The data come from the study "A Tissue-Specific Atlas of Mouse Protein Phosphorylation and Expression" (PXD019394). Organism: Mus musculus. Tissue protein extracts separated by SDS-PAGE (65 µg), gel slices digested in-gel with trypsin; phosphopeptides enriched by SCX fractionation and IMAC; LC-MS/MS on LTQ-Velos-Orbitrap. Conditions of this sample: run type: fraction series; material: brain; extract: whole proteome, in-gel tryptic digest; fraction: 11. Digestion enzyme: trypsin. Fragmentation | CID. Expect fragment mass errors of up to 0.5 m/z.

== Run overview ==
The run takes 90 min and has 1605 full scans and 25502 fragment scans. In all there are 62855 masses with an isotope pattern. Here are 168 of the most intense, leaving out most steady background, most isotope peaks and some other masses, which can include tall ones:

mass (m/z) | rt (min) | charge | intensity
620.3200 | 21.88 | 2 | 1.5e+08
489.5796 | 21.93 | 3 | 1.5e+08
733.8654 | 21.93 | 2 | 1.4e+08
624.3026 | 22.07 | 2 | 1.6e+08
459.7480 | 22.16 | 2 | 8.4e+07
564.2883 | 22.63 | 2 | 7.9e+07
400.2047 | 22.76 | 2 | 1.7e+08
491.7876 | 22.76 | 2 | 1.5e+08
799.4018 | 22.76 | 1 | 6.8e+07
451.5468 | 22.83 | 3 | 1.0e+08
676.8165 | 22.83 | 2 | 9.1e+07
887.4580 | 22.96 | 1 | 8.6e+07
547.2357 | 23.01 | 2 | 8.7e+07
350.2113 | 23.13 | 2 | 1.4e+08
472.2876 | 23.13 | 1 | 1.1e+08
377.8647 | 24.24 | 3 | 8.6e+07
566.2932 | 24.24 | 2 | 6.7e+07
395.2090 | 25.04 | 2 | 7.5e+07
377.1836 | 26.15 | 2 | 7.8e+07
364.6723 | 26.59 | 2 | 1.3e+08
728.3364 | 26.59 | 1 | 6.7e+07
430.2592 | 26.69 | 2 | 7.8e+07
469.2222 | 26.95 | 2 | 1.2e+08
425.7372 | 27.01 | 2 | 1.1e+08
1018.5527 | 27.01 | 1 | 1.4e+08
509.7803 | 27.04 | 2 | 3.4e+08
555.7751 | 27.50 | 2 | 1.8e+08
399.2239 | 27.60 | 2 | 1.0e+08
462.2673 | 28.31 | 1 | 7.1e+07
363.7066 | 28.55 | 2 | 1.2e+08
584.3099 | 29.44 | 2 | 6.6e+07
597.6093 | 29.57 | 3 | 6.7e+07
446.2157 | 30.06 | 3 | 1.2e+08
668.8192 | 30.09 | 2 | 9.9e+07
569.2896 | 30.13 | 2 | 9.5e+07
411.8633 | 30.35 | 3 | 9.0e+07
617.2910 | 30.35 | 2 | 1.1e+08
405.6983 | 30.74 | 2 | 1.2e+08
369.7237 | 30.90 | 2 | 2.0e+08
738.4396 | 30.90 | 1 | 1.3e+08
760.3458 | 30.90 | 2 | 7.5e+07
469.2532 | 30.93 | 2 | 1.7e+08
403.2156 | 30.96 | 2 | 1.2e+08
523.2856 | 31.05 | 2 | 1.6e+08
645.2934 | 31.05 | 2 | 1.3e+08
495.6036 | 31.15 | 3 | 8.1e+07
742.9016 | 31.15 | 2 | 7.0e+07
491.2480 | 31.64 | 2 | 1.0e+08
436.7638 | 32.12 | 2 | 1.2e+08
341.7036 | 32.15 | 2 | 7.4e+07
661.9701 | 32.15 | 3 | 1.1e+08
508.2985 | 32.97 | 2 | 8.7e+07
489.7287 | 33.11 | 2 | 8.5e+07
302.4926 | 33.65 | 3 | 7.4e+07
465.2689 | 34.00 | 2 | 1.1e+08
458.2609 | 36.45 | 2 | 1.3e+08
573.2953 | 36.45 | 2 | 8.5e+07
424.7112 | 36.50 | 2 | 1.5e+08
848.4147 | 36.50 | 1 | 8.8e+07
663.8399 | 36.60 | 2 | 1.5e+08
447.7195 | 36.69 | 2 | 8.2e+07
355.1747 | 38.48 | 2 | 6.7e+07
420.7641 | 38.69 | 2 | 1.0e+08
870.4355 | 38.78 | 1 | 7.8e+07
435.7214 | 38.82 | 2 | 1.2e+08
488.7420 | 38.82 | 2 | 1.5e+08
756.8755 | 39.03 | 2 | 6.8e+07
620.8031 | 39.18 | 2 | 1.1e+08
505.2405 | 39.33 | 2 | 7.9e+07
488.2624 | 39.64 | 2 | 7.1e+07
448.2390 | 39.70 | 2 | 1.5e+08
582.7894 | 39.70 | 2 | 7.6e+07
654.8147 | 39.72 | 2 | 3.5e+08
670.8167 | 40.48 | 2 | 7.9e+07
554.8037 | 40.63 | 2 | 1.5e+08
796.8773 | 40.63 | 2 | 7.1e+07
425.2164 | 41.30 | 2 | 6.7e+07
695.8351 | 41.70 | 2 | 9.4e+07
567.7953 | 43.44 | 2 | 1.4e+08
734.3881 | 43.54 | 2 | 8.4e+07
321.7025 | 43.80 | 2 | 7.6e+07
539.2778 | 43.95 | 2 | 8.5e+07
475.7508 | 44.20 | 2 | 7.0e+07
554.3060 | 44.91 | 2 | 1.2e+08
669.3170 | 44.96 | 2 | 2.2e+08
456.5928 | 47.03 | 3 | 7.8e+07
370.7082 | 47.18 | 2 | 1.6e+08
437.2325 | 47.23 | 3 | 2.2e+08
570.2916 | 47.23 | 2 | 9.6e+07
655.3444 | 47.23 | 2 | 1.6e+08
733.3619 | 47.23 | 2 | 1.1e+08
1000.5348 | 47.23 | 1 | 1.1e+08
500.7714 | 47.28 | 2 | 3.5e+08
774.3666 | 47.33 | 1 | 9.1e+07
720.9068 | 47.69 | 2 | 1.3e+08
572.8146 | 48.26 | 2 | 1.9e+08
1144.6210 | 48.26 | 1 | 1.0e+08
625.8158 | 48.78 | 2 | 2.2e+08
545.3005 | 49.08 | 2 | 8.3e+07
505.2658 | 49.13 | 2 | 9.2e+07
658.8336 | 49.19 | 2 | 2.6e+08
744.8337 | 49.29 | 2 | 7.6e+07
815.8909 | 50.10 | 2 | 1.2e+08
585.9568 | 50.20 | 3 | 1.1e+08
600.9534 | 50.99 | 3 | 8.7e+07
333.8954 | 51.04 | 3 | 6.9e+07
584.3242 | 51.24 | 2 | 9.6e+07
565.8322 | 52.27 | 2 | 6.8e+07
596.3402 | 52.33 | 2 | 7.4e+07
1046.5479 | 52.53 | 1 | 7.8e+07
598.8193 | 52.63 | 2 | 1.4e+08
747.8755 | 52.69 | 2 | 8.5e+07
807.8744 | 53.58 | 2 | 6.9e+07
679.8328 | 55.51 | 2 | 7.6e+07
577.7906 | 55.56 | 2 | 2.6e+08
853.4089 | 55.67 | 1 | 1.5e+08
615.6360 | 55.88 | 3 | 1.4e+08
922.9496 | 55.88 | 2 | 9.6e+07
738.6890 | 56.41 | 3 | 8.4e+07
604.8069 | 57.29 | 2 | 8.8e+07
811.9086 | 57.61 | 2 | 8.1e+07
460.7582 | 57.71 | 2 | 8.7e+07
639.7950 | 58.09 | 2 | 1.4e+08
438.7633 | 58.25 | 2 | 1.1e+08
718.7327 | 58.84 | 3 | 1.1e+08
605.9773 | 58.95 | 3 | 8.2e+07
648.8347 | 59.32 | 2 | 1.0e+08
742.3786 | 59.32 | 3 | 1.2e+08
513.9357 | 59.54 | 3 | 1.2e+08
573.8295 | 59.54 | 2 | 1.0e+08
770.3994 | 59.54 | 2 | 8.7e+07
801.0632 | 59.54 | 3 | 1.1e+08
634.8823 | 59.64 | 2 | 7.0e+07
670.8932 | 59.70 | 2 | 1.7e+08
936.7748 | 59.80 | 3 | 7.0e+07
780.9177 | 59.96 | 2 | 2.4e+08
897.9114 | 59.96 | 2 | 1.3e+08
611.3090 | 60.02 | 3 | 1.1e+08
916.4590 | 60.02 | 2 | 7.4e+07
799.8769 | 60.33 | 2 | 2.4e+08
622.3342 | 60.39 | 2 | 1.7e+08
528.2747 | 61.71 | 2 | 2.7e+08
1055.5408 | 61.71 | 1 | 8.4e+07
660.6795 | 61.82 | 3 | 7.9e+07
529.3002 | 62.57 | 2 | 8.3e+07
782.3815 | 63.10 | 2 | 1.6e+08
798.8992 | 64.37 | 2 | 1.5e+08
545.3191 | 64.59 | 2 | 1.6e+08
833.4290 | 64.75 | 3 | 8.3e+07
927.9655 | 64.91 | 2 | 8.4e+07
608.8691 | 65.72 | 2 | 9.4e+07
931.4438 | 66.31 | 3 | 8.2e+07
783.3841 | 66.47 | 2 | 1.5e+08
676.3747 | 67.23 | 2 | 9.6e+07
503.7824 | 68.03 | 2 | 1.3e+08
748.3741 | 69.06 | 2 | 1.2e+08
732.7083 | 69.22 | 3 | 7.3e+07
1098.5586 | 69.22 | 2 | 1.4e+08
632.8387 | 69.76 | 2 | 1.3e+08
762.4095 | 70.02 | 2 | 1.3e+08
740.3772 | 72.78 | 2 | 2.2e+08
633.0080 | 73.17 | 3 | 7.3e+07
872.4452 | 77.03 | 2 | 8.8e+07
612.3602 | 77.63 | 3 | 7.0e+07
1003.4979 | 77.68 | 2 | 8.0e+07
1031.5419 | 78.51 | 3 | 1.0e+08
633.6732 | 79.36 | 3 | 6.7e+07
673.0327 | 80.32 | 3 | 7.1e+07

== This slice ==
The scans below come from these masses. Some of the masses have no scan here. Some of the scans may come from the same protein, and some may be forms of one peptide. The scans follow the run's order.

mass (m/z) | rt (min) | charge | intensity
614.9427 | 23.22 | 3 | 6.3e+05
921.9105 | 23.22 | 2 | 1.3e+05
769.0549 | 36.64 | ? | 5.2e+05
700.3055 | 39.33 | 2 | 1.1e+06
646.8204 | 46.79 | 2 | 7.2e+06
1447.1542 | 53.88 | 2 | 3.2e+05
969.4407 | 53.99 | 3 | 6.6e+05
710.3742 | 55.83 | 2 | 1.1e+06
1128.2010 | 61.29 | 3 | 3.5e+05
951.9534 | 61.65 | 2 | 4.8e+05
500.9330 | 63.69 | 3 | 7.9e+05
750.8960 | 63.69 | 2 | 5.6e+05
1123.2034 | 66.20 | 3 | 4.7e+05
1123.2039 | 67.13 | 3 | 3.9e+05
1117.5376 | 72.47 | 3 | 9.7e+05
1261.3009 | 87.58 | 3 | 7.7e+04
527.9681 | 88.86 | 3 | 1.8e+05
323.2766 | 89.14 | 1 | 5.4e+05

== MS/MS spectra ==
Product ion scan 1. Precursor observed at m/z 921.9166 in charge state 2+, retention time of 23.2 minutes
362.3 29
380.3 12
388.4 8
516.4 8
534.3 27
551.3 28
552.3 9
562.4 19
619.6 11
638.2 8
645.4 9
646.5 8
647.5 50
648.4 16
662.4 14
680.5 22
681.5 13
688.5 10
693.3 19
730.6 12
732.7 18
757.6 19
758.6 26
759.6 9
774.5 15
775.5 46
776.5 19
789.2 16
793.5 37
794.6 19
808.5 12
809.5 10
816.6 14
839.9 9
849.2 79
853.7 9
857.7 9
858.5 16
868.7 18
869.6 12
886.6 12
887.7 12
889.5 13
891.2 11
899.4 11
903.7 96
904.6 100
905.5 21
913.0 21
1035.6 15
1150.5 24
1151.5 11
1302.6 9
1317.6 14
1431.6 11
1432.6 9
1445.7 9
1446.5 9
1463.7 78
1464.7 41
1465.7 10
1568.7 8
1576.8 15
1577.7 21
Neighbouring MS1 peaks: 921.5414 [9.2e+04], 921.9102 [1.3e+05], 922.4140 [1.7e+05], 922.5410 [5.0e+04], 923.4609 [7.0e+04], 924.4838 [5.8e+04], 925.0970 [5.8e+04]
Best hit: HELPTDDDSYEEHKK, 90%
From: E3 ubiquitin-protein ligase RNF181 (Rnf181, Q9CY62)
Peaks accounted for:
- 1035.6: y_8
- 1150.5: y_9
- 1463.7: y_12
- 1576.8: y_13
- 789.2: y_13(2+)
- 853.7: y_14(2+)
- 380.3: b_3
- 693.3: b_6
- 808.5: b_7
- 1302.6: b_11
- 1431.6: b_12
- 1568.7: b_13
- 849.2: b_14(2+)
- 1445.7: y_12-H2O
- 1446.5: y_12-NH3
- 362.3: b_3-H2O
- 913.0: precursor-H2O(2+)
- 1151.5: y_9 iso1
- 1432.6: b_12 iso1
- 1464.7: y_12 iso1

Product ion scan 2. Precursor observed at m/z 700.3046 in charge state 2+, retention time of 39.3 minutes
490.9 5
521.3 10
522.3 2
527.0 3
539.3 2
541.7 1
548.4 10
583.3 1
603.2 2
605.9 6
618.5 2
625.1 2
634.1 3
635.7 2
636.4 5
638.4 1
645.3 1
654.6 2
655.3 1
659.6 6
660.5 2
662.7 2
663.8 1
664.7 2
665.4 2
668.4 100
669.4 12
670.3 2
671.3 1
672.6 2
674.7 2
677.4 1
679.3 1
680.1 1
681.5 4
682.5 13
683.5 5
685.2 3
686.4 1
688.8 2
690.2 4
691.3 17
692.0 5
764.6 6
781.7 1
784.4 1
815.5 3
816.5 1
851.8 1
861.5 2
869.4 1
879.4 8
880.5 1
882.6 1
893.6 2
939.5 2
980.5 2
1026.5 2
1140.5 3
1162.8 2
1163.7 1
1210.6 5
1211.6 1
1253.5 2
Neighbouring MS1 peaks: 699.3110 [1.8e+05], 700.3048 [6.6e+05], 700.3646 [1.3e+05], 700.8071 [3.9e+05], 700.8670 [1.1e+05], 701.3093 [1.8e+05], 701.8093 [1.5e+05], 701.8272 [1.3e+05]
Best hit: [+42.0106]-M[+15.9949]DDSEKDFNLK, 99%
From: Ceramide-1-phosphate transfer protein (Cptp, Q8BS40)
Peaks accounted for:
- 521.3: y_4
- 980.5: y_8
- 490.9: y_8(2+)
- 548.4: y_9(2+)
- 1210.6: y_10
- 605.9: y_10(2+)
- 879.4: b_7
- 1140.5: b_9
- 691.3: precursor-H2O(2+)
- 522.3: y_4 iso1
- 880.5: b_7 iso1
- 1211.6: y_10 iso1

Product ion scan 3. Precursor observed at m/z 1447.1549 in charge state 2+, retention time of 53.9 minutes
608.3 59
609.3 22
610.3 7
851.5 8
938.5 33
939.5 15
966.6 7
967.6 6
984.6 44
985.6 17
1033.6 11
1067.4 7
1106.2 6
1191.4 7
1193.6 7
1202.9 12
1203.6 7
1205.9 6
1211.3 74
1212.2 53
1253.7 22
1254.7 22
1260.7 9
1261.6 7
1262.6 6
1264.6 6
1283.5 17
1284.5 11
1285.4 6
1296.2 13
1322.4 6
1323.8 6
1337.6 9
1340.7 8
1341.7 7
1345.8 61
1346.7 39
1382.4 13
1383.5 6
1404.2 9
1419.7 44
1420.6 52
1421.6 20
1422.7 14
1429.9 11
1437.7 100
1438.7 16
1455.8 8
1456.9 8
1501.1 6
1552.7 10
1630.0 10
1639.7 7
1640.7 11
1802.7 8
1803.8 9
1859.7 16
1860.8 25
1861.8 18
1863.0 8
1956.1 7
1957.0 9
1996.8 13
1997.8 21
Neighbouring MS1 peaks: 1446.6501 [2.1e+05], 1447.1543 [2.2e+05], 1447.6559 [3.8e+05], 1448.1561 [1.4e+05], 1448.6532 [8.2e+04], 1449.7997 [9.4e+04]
Best hit: SDVAVPLTLHGYSDPGSEESGADC[+57.0215]SVSR via the M+1 peak, 99%
From: MAP6 domain-containing protein 1 (Map6d1, Q14BB9)
Peaks accounted for:
- 608.3: y_5
- 851.5: y_8
- 938.5: y_9
- 1067.4: y_10
- 1283.5: y_12
- 1552.7: y_15
- 1639.7: y_16
- 1802.7: y_17
- 1859.7: y_18
- 1996.8: y_19
- 1106.2: y_21(2+)
- 1211.3: y_23(2+)
- 1260.7: y_24(2+)
- 1296.2: y_25(2+)
- 1345.8: y_26(2+)
- 1033.6: b_10
- 1253.7: b_12
- 1455.8: b_14
- 1420.6: y_14-NH3
- 609.3: y_5 iso1
- 939.5: y_9 iso1
- 1284.5: y_12 iso1
- 1421.6: y_14-NH3 iso1
- 1456.9: b_14 iso1
- 1803.8: y_17 iso1

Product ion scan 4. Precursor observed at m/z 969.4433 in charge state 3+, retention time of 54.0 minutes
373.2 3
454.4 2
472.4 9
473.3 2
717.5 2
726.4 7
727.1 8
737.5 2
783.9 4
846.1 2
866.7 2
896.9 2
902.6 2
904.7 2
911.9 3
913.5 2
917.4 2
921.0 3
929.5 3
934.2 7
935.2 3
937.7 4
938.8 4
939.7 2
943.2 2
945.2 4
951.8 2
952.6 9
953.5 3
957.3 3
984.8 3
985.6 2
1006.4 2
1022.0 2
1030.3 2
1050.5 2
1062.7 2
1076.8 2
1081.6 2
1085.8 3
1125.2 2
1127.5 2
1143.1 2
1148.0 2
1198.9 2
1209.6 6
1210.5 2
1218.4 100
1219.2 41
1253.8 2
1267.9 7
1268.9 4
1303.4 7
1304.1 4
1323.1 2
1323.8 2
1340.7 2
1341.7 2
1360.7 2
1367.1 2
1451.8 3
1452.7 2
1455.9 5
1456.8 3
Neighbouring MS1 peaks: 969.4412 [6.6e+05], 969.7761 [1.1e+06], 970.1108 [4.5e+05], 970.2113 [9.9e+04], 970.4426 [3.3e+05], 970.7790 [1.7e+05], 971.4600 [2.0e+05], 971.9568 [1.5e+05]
Best hit: SDVAVPLTLHGYSDPGSEESGADC[+71.0371]SVSR, 70%
From: MAP6 domain-containing protein 1 (Map6d1, Q14BB9), if the peptide is right
Peaks accounted for:
- 737.5: y_6
- 952.6: y_9
- 1081.6: y_10
- 1451.8: y_14
- 726.4: y_14(2+)
- 783.9: y_15(2+)
- 937.7: y_18(2+)
- 1218.4: y_23(2+)
- 1267.9: y_24(2+)
- 1303.4: y_25(2+)
- 373.2: b_4
- 472.4: b_5
- 1455.9: b_14
- 1085.8: b_22(2+)
- 473.3: b_5 iso1
- 953.5: y_9 iso1
- 1452.7: y_14 iso1
- 1456.8: b_14 iso1

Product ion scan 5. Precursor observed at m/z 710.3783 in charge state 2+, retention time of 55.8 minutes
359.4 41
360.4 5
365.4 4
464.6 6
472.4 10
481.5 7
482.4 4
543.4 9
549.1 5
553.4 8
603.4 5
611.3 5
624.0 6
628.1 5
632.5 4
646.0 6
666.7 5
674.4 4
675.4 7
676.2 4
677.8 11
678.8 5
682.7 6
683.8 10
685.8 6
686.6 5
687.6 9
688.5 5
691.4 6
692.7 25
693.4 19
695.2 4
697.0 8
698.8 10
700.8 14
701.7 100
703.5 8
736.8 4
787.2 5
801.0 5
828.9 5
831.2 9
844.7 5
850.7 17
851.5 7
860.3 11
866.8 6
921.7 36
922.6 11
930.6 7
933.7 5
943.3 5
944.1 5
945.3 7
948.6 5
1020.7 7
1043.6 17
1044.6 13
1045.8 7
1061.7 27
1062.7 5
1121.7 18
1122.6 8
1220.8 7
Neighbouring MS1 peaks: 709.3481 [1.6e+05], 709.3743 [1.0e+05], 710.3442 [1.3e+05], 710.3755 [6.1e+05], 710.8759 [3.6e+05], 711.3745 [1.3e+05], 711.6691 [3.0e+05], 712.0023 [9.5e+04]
Best hit: QAVTVAFC[+57.0215]ALPSR, 90%
From: Ceramide-1-phosphate transfer protein (Cptp, Q8BS40)
Peaks accounted for:
- 359.4: y_3
- 472.4: y_4
- 543.4: y_5
- 703.5: y_6
- 850.7: y_7
- 921.7: y_8
- 1020.7: y_9
- 1121.7: y_10
- 1220.8: y_11
- 948.6: b_9
- 1061.7: b_10
- 481.5: b_5-H2O
- 553.4: b_6-NH3
- 930.6: b_9-H2O
- 1043.6: b_10-H2O
- 701.7: precursor-H2O(2+)
- 360.4: y_3 iso1
- 851.5: y_7 iso1
- 922.6: y_8 iso1
- 1062.7: b_10 iso1
- 1122.6: y_10 iso1

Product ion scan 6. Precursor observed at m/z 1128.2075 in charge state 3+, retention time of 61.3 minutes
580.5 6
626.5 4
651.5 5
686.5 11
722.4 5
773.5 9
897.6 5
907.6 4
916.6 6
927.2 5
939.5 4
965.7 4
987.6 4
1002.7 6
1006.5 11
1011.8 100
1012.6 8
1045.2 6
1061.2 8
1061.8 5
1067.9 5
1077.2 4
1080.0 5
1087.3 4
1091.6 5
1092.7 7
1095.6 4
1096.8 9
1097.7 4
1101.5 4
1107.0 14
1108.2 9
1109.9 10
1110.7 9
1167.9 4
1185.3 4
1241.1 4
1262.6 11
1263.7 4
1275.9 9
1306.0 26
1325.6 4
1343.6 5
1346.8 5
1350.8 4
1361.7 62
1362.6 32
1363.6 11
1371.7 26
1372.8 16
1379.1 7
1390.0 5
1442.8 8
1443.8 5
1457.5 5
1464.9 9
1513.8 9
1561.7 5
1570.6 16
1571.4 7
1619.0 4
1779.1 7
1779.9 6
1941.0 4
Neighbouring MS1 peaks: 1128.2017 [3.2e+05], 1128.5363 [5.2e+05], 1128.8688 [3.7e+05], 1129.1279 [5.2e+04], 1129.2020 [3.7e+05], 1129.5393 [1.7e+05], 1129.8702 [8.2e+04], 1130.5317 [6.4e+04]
Best hit: IQDVGLM[+15.9949]PM[+15.9949]GGMVPGPVSAAAPASEAAEEEDVPK, 50% / IQDVGLM[+15.9949]PMGGM[+15.9949]VPGPVSAAAPASEAAEEEDVPK, 35%
These differ only in where the modification sits.
From: Large ribosomal subunit protein bL12m (Mrpl12, Q9DB15)
Peaks accounted for, assuming the first:
- 916.6: y_8
- 987.6: y_9
- 1371.7: y_13
- 686.5: y_13(2+)
- 1442.8: y_14
- 1513.8: y_15
- 1011.8: y_21(2+)
- 1061.2: y_22(2+)
- 1306.0: y_27(2+)
- 1379.1: y_28(2+)
- 626.5: b_6
- 773.5: b_7
- 1262.6: b_12
- 1361.7: b_13
- 1941.0: b_20
- 1006.5: b_21(2+)
- 1570.6: b_32(2+)
- 1619.0: b_33(2+)
- 1002.7: y_21-H2O(2+)
- 1343.6: b_13-H2O
- 1263.7: b_12 iso1
- 1362.6: b_13 iso1
- 1372.8: y_13 iso1
- 1443.8: y_14 iso1

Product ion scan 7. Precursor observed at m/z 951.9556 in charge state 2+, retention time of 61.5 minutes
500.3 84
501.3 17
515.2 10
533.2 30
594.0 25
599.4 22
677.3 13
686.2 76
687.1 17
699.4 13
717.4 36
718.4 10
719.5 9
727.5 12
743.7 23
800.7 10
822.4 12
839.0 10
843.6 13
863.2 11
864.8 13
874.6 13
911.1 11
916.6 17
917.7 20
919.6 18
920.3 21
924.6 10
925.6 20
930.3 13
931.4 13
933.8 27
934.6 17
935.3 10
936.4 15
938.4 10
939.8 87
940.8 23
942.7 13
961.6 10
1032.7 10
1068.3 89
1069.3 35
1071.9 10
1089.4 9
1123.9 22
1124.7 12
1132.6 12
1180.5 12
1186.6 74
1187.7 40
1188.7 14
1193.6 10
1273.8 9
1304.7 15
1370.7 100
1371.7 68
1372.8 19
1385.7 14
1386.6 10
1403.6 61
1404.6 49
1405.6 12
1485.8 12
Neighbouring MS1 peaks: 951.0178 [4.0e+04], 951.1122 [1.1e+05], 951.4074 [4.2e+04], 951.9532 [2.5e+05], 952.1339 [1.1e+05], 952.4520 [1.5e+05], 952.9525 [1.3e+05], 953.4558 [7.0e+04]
Best hit: SSGWDPSPGASFQVPEVR, 99%
From: MAP6 domain-containing protein 1 (Map6d1, Q14BB9)
Peaks accounted for:
- 500.3: y_4
- 599.4: y_5
- 727.5: y_6
- 874.6: y_7
- 961.6: y_8
- 1186.6: y_11
- 594.0: y_11(2+)
- 1273.8: y_12
- 1370.7: y_13
- 686.2: y_13(2+)
- 1485.8: y_14
- 533.2: b_5
- 717.4: b_7
- 1304.7: b_13
- 1403.6: b_14
- 515.2: b_5-H2O
- 1385.7: b_14-H2O
- 501.3: y_4 iso1
- 718.4: b_7 iso1
- 1187.7: y_11 iso1
- 1371.7: y_13 iso1
- 1404.6: b_14 iso1

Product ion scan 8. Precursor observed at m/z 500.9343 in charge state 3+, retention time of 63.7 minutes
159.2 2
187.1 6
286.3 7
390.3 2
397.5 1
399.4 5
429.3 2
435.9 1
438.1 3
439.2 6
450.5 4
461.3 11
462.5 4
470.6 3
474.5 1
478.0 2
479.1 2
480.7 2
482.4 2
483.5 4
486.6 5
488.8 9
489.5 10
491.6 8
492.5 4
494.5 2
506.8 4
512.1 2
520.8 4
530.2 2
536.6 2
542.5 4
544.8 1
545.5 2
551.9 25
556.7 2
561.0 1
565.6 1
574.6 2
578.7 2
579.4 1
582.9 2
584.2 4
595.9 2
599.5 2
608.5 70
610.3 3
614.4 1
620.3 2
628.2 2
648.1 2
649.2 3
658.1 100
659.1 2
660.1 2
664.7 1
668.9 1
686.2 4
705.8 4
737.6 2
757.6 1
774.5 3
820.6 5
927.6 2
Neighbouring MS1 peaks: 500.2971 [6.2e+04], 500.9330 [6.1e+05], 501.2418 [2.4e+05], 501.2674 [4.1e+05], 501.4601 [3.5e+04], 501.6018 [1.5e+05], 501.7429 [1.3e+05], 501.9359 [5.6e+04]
Best hit: GEVLLDHYIAGWK, 99%
From: Ceramide-1-phosphate transfer protein (Cptp, Q8BS40)
Peaks accounted for:
- 390.3: y_3
- 461.3: y_4
- 438.1: y_7(2+)
- 551.9: y_9(2+)
- 608.5: y_10(2+)
- 658.1: y_11(2+)
- 187.1: b_2
- 286.3: b_3
- 399.4: b_4
- 520.8: b_9(2+)
- 462.5: y_4 iso1

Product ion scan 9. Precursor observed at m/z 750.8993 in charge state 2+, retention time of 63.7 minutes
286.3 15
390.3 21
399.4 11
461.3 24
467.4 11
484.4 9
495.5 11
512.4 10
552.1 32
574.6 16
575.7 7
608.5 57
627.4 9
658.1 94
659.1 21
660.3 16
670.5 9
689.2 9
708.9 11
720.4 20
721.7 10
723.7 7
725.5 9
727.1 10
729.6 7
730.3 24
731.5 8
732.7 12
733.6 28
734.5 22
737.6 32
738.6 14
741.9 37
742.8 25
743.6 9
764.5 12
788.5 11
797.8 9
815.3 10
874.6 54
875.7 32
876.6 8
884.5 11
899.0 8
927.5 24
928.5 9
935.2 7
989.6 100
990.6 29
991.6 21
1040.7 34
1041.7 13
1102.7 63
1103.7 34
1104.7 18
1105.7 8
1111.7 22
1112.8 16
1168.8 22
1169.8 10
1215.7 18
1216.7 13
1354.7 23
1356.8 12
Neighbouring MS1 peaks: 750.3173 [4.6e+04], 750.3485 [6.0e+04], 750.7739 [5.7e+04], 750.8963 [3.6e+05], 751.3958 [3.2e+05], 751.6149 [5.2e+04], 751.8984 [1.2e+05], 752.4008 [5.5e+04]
Same neutral mass as scan 8, in a different charge state and at about the same time. The peaks in common include that scan's b_3, b_4, y_3, y_4, y_9(2+), y_10(2+) and y_11(2+).
Best hit: GEVLLDHYIAGWK, 99%
From: Ceramide-1-phosphate transfer protein (Cptp, Q8BS40)
Peaks accounted for:
- 390.3: y_3
- 461.3: y_4
- 737.6: y_6
- 874.6: y_7
- 989.6: y_8
- 495.5: y_8(2+)
- 1102.7: y_9
- 552.1: y_9(2+)
- 1215.7: y_10
- 608.5: y_10(2+)
- 658.1: y_11(2+)
- 286.3: b_3
- 399.4: b_4
- 512.4: b_5
- 627.4: b_6
- 764.5: b_7
- 927.5: b_8
- 1040.7: b_9
- 1111.7: b_10
- 1168.8: b_11
- 1354.7: b_12
- 720.4: y_6-NH3
- 484.4: a_5
- 741.9: precursor-H2O(2+)
- 738.6: y_6 iso1
- 875.7: y_7 iso1
- 928.5: b_8 iso1
- 990.6: y_8 iso1
- 1041.7: b_9 iso1
- 1103.7: y_9 iso1
- 1112.8: b_10 iso1
- 1169.8: b_11 iso1
- 1216.7: y_10 iso1

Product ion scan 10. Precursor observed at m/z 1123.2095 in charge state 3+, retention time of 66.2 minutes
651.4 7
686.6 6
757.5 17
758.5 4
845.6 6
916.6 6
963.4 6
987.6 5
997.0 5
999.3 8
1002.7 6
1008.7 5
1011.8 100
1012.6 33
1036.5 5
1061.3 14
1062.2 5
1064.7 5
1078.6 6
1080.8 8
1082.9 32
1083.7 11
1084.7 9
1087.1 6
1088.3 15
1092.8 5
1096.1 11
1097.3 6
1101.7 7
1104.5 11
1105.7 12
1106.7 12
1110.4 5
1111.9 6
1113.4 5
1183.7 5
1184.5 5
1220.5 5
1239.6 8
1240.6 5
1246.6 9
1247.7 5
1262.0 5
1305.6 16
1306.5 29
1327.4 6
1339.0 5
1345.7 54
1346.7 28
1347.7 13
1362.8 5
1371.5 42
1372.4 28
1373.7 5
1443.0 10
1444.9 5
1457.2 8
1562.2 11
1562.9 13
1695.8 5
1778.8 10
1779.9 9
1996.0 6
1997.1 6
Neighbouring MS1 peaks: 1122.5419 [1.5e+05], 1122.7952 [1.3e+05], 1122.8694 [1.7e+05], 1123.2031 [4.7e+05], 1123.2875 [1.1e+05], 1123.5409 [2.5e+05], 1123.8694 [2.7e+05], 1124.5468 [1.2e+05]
Best hit: IQDVGLMPM[+15.9949]GGMVPGPVSAAAPASEAAEEEDVPK via the M+1 peak, 75% / IQDVGLMPMGGM[+15.9949]VPGPVSAAAPASEAAEEEDVPK via the M+1 peak, 10%
These differ only in where the modification sits.
From: Large ribosomal subunit protein bL12m (Mrpl12, Q9DB15)
Peaks accounted for, assuming the first:
- 845.6: y_7
- 916.6: y_8
- 987.6: y_9
- 686.6: y_13(2+)
- 1011.8: y_21(2+)
- 1061.3: y_22(2+)
- 1183.7: y_25(2+)
- 1305.6: y_27(2+)
- 757.5: b_7
- 1246.6: b_12
- 1345.7: b_13
- 1695.8: b_17
- 1996.0: b_21
- 1082.9: b_23(2+)
- 1262.0: b_27(2+)
- 1562.2: b_32(2+)
- 1002.7: y_21-H2O(2+)
- 1371.5: y_28(2+) or y_13
- 1443.0: y_14 or b_14
- 758.5: b_7 iso1
- 1247.7: b_12 iso1
- 1346.7: b_13 iso1
- 1997.1: b_21 iso1

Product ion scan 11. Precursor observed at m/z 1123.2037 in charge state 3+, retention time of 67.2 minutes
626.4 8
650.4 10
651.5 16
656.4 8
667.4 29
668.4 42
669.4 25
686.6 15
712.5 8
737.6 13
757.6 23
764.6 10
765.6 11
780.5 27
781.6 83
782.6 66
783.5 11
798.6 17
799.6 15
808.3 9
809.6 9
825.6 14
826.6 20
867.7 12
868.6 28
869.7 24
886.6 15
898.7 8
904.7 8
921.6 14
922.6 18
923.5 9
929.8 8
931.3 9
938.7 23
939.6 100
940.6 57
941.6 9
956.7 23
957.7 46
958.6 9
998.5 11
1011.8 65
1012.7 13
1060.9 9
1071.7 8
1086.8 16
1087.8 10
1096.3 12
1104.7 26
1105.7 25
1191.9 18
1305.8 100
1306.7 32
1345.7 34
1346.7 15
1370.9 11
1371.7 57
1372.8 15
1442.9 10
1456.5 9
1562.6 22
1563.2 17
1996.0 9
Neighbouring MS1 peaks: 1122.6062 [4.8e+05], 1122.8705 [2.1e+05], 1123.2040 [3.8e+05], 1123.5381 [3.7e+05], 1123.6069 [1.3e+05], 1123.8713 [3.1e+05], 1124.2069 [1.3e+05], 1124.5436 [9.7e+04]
Best hit: IQDVGLMPMGGM[+15.9949]VPGPVSAAAPASEAAEEEDVPK via the M+1 peak, 55% / IQDVGLMPM[+15.9949]GGMVPGPVSAAAPASEAAEEEDVPK via the M+1 peak, 30%
These differ only in where the modification sits.
From: Large ribosomal subunit protein bL12m (Mrpl12, Q9DB15)
Peaks accounted for, assuming the first:
- 1371.7: y_13
- 686.6: y_13(2+)
- 1011.8: y_21(2+)
- 1191.9: y_25(2+)
- 1305.8: y_27(2+)
- 1456.5: y_30(2+)
- 1563.2: y_32(2+)
- 626.4: b_6
- 757.6: b_7
- 1345.7: b_13
- 1996.0: b_21
- 998.5: b_21(2+)
- 1562.6: b_32(2+)
- 826.6: a_8
- 1442.9: b_14 or y_14
- 1346.7: b_13 iso1
- 1372.8: y_13 iso1

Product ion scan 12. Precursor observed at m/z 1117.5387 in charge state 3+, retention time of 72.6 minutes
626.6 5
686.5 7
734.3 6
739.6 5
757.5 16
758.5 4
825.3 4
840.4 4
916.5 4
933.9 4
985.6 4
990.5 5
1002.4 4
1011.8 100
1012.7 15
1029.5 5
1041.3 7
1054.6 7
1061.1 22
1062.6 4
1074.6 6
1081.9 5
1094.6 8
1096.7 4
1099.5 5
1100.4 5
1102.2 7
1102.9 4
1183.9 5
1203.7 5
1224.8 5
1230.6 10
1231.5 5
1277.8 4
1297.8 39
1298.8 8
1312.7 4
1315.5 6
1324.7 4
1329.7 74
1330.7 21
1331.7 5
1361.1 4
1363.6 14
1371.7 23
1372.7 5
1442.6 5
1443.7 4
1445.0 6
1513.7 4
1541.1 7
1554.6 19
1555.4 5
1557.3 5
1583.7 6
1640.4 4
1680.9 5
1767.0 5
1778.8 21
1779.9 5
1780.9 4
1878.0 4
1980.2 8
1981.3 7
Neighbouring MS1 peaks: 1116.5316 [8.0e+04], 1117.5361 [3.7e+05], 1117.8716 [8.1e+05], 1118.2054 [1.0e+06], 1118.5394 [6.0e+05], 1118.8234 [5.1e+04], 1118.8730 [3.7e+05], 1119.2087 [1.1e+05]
Best hit: IQDVGLMPMGGMVPGPVSAAAPASEAAEEEDVPK, 90%
From: Large ribosomal subunit protein bL12m (Mrpl12, Q9DB15)
Peaks accounted for:
- 916.5: y_8
- 1203.7: y_11
- 1371.7: y_13
- 686.5: y_13(2+)
- 1442.6: y_14
- 1513.7: y_15
- 1011.8: y_21(2+)
- 1061.1: y_22(2+)
- 1297.8: y_27(2+)
- 1363.6: y_28(2+)
- 757.5: b_7
- 985.6: b_9
- 1230.6: b_12
- 1329.7: b_13
- 840.4: b_17(2+)
- 1767.0: b_18
- 1980.2: b_21
- 990.5: b_21(2+)
- 1074.6: b_23(2+)
- 1554.6: b_32(2+)
- 1312.7: b_13-NH3
- 758.5: b_7 iso1
- 1231.5: b_12 iso1
- 1330.7: b_13 iso1
- 1372.7: y_13 iso1
- 1443.7: y_14 iso1
- 1981.3: b_21 iso1

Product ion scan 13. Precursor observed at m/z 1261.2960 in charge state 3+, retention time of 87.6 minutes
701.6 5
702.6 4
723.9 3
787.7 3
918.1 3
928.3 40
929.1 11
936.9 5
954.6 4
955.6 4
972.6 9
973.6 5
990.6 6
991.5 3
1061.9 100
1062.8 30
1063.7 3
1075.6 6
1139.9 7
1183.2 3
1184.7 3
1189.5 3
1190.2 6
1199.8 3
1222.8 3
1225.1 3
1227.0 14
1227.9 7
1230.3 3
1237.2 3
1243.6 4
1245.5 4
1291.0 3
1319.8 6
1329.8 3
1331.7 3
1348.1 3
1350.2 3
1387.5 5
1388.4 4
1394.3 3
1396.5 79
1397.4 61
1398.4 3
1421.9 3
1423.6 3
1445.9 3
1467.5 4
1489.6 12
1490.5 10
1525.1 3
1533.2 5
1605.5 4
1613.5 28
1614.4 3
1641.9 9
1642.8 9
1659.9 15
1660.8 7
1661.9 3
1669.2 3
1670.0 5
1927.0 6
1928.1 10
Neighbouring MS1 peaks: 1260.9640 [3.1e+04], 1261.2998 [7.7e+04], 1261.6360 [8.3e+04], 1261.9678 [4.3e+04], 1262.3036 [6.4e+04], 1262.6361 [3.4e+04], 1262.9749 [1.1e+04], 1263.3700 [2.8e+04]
Best hit: TLQTLC[+57.0215]SWPGGQSSGVPGLPALQ[+0.9840]GALEAMGDKPPGFR, 80%
From: Ufm1-specific protease 1 (Ufsp1, Q9CZP0), if the peptide is right
Peaks accounted for:
- 701.6: y_6
- 1075.6: y_10
- 1445.9: y_14
- 928.3: y_18(2+)
- 1061.9: y_21(2+)
- 1227.0: y_25(2+)
- 1319.8: y_27(2+)
- 1396.5: y_29(2+)
- 1489.6: y_30(2+)
- 1613.5: y_32(2+)
- 990.6: b_8
- 1329.8: b_12
- 1659.9: b_16
- 1927.0: b_19
- 1605.5: b_32(2+)
- 972.6: b_8-H2O
- 1641.9: b_16-H2O
- 991.5: b_8 iso1
- 1642.8: b_16-H2O iso1
- 1660.8: b_16 iso1

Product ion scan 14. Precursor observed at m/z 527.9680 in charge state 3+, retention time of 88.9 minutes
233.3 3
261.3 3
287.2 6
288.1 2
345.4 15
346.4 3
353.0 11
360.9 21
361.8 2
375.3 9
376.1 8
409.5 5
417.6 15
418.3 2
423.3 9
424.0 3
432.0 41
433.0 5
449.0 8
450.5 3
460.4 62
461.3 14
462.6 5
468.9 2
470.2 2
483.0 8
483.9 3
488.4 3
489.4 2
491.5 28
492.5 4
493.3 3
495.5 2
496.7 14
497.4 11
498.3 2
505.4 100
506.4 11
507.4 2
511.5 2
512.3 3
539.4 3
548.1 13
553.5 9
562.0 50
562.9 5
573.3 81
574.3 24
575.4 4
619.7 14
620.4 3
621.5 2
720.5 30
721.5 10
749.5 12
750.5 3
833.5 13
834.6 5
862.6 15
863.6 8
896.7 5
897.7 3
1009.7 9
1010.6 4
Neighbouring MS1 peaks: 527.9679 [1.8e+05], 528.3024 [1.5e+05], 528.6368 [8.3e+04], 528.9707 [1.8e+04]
Best hit: ALHWLQLFLDGLR, 99%
From: Ceramide-1-phosphate transfer protein (Cptp, Q8BS40)
Peaks accounted for:
- 345.4: y_3
- 460.4: y_4
- 573.3: y_5
- 287.2: y_5(2+)
- 720.5: y_6
- 360.9: y_6(2+)
- 833.5: y_7
- 417.6: y_7(2+)
- 749.5: b_6
- 375.3: b_6(2+)
- 862.6: b_7
- 432.0: b_7(2+)
- 1009.7: b_8
- 505.4: b_8(2+)
- 562.0: b_9(2+)
- 619.7: b_10(2+)
- 461.3: y_4 iso1
- 574.3: y_5 iso1
- 721.5: y_6 iso1
- 750.5: b_6 iso1
- 834.6: y_7 iso1
- 863.6: b_7 iso1
- 1010.6: b_8 iso1

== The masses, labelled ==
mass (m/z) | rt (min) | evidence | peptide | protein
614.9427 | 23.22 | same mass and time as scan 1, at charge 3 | HELPTDDDSYEEHKK | Rnf181
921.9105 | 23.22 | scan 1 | HELPTDDDSYEEHKK | Rnf181
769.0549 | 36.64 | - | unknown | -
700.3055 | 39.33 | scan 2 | [+42.0106]-M[+15.9949]DDSEKDFNLK | Cptp
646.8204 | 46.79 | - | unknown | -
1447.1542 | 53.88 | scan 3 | SDVAVPLTLHGYSDPGSEESGADC[+57.0215]SVSR via the M+1 peak | Map6d1
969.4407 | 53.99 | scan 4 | SDVAVPLTLHGYSDPGSEESGADC[+71.0371]SVSR (uncertain) | Map6d1, if the peptide is right
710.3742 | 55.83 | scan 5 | QAVTVAFC[+57.0215]ALPSR | Cptp
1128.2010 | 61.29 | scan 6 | IQDVGLM[+15.9949]PM[+15.9949]GGMVPGPVSAAAPASEAAEEEDVPK (site uncertain) | Mrpl12
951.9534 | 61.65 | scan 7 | SSGWDPSPGASFQVPEVR | Map6d1
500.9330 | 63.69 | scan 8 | GEVLLDHYIAGWK | Cptp
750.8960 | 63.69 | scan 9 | GEVLLDHYIAGWK | Cptp
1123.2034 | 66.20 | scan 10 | IQDVGLMPM[+15.9949]GGMVPGPVSAAAPASEAAEEEDVPK via the M+1 peak (site uncertain) | Mrpl12
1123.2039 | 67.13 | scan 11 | IQDVGLMPMGGM[+15.9949]VPGPVSAAAPASEAAEEEDVPK via the M+1 peak (site uncertain) | Mrpl12
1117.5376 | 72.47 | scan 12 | IQDVGLMPMGGMVPGPVSAAAPASEAAEEEDVPK | Mrpl12
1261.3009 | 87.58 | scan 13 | TLQTLC[+57.0215]SWPGGQSSGVPGLPALQ[+0.9840]GALEAMGDKPPGFR (uncertain) | Ufsp1, if the peptide is right
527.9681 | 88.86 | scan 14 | ALHWLQLFLDGLR | Cptp
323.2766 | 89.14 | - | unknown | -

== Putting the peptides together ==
- Scans 2, 5, 8, 9 and 14: 4 peptides of Ceramide-1-phosphate transfer protein (Cptp, Q8BS40). These scans cover residues 1-11, 25-37, 116-128 and 158-170 of its 216 residues.
- Scans 3 and 7: 2 peptides of MAP6 domain-containing protein 1 (Map6d1, Q14BB9). These scans cover residues 22-49 and 154-171 of its 191 residues. Scan 4 may belong here too.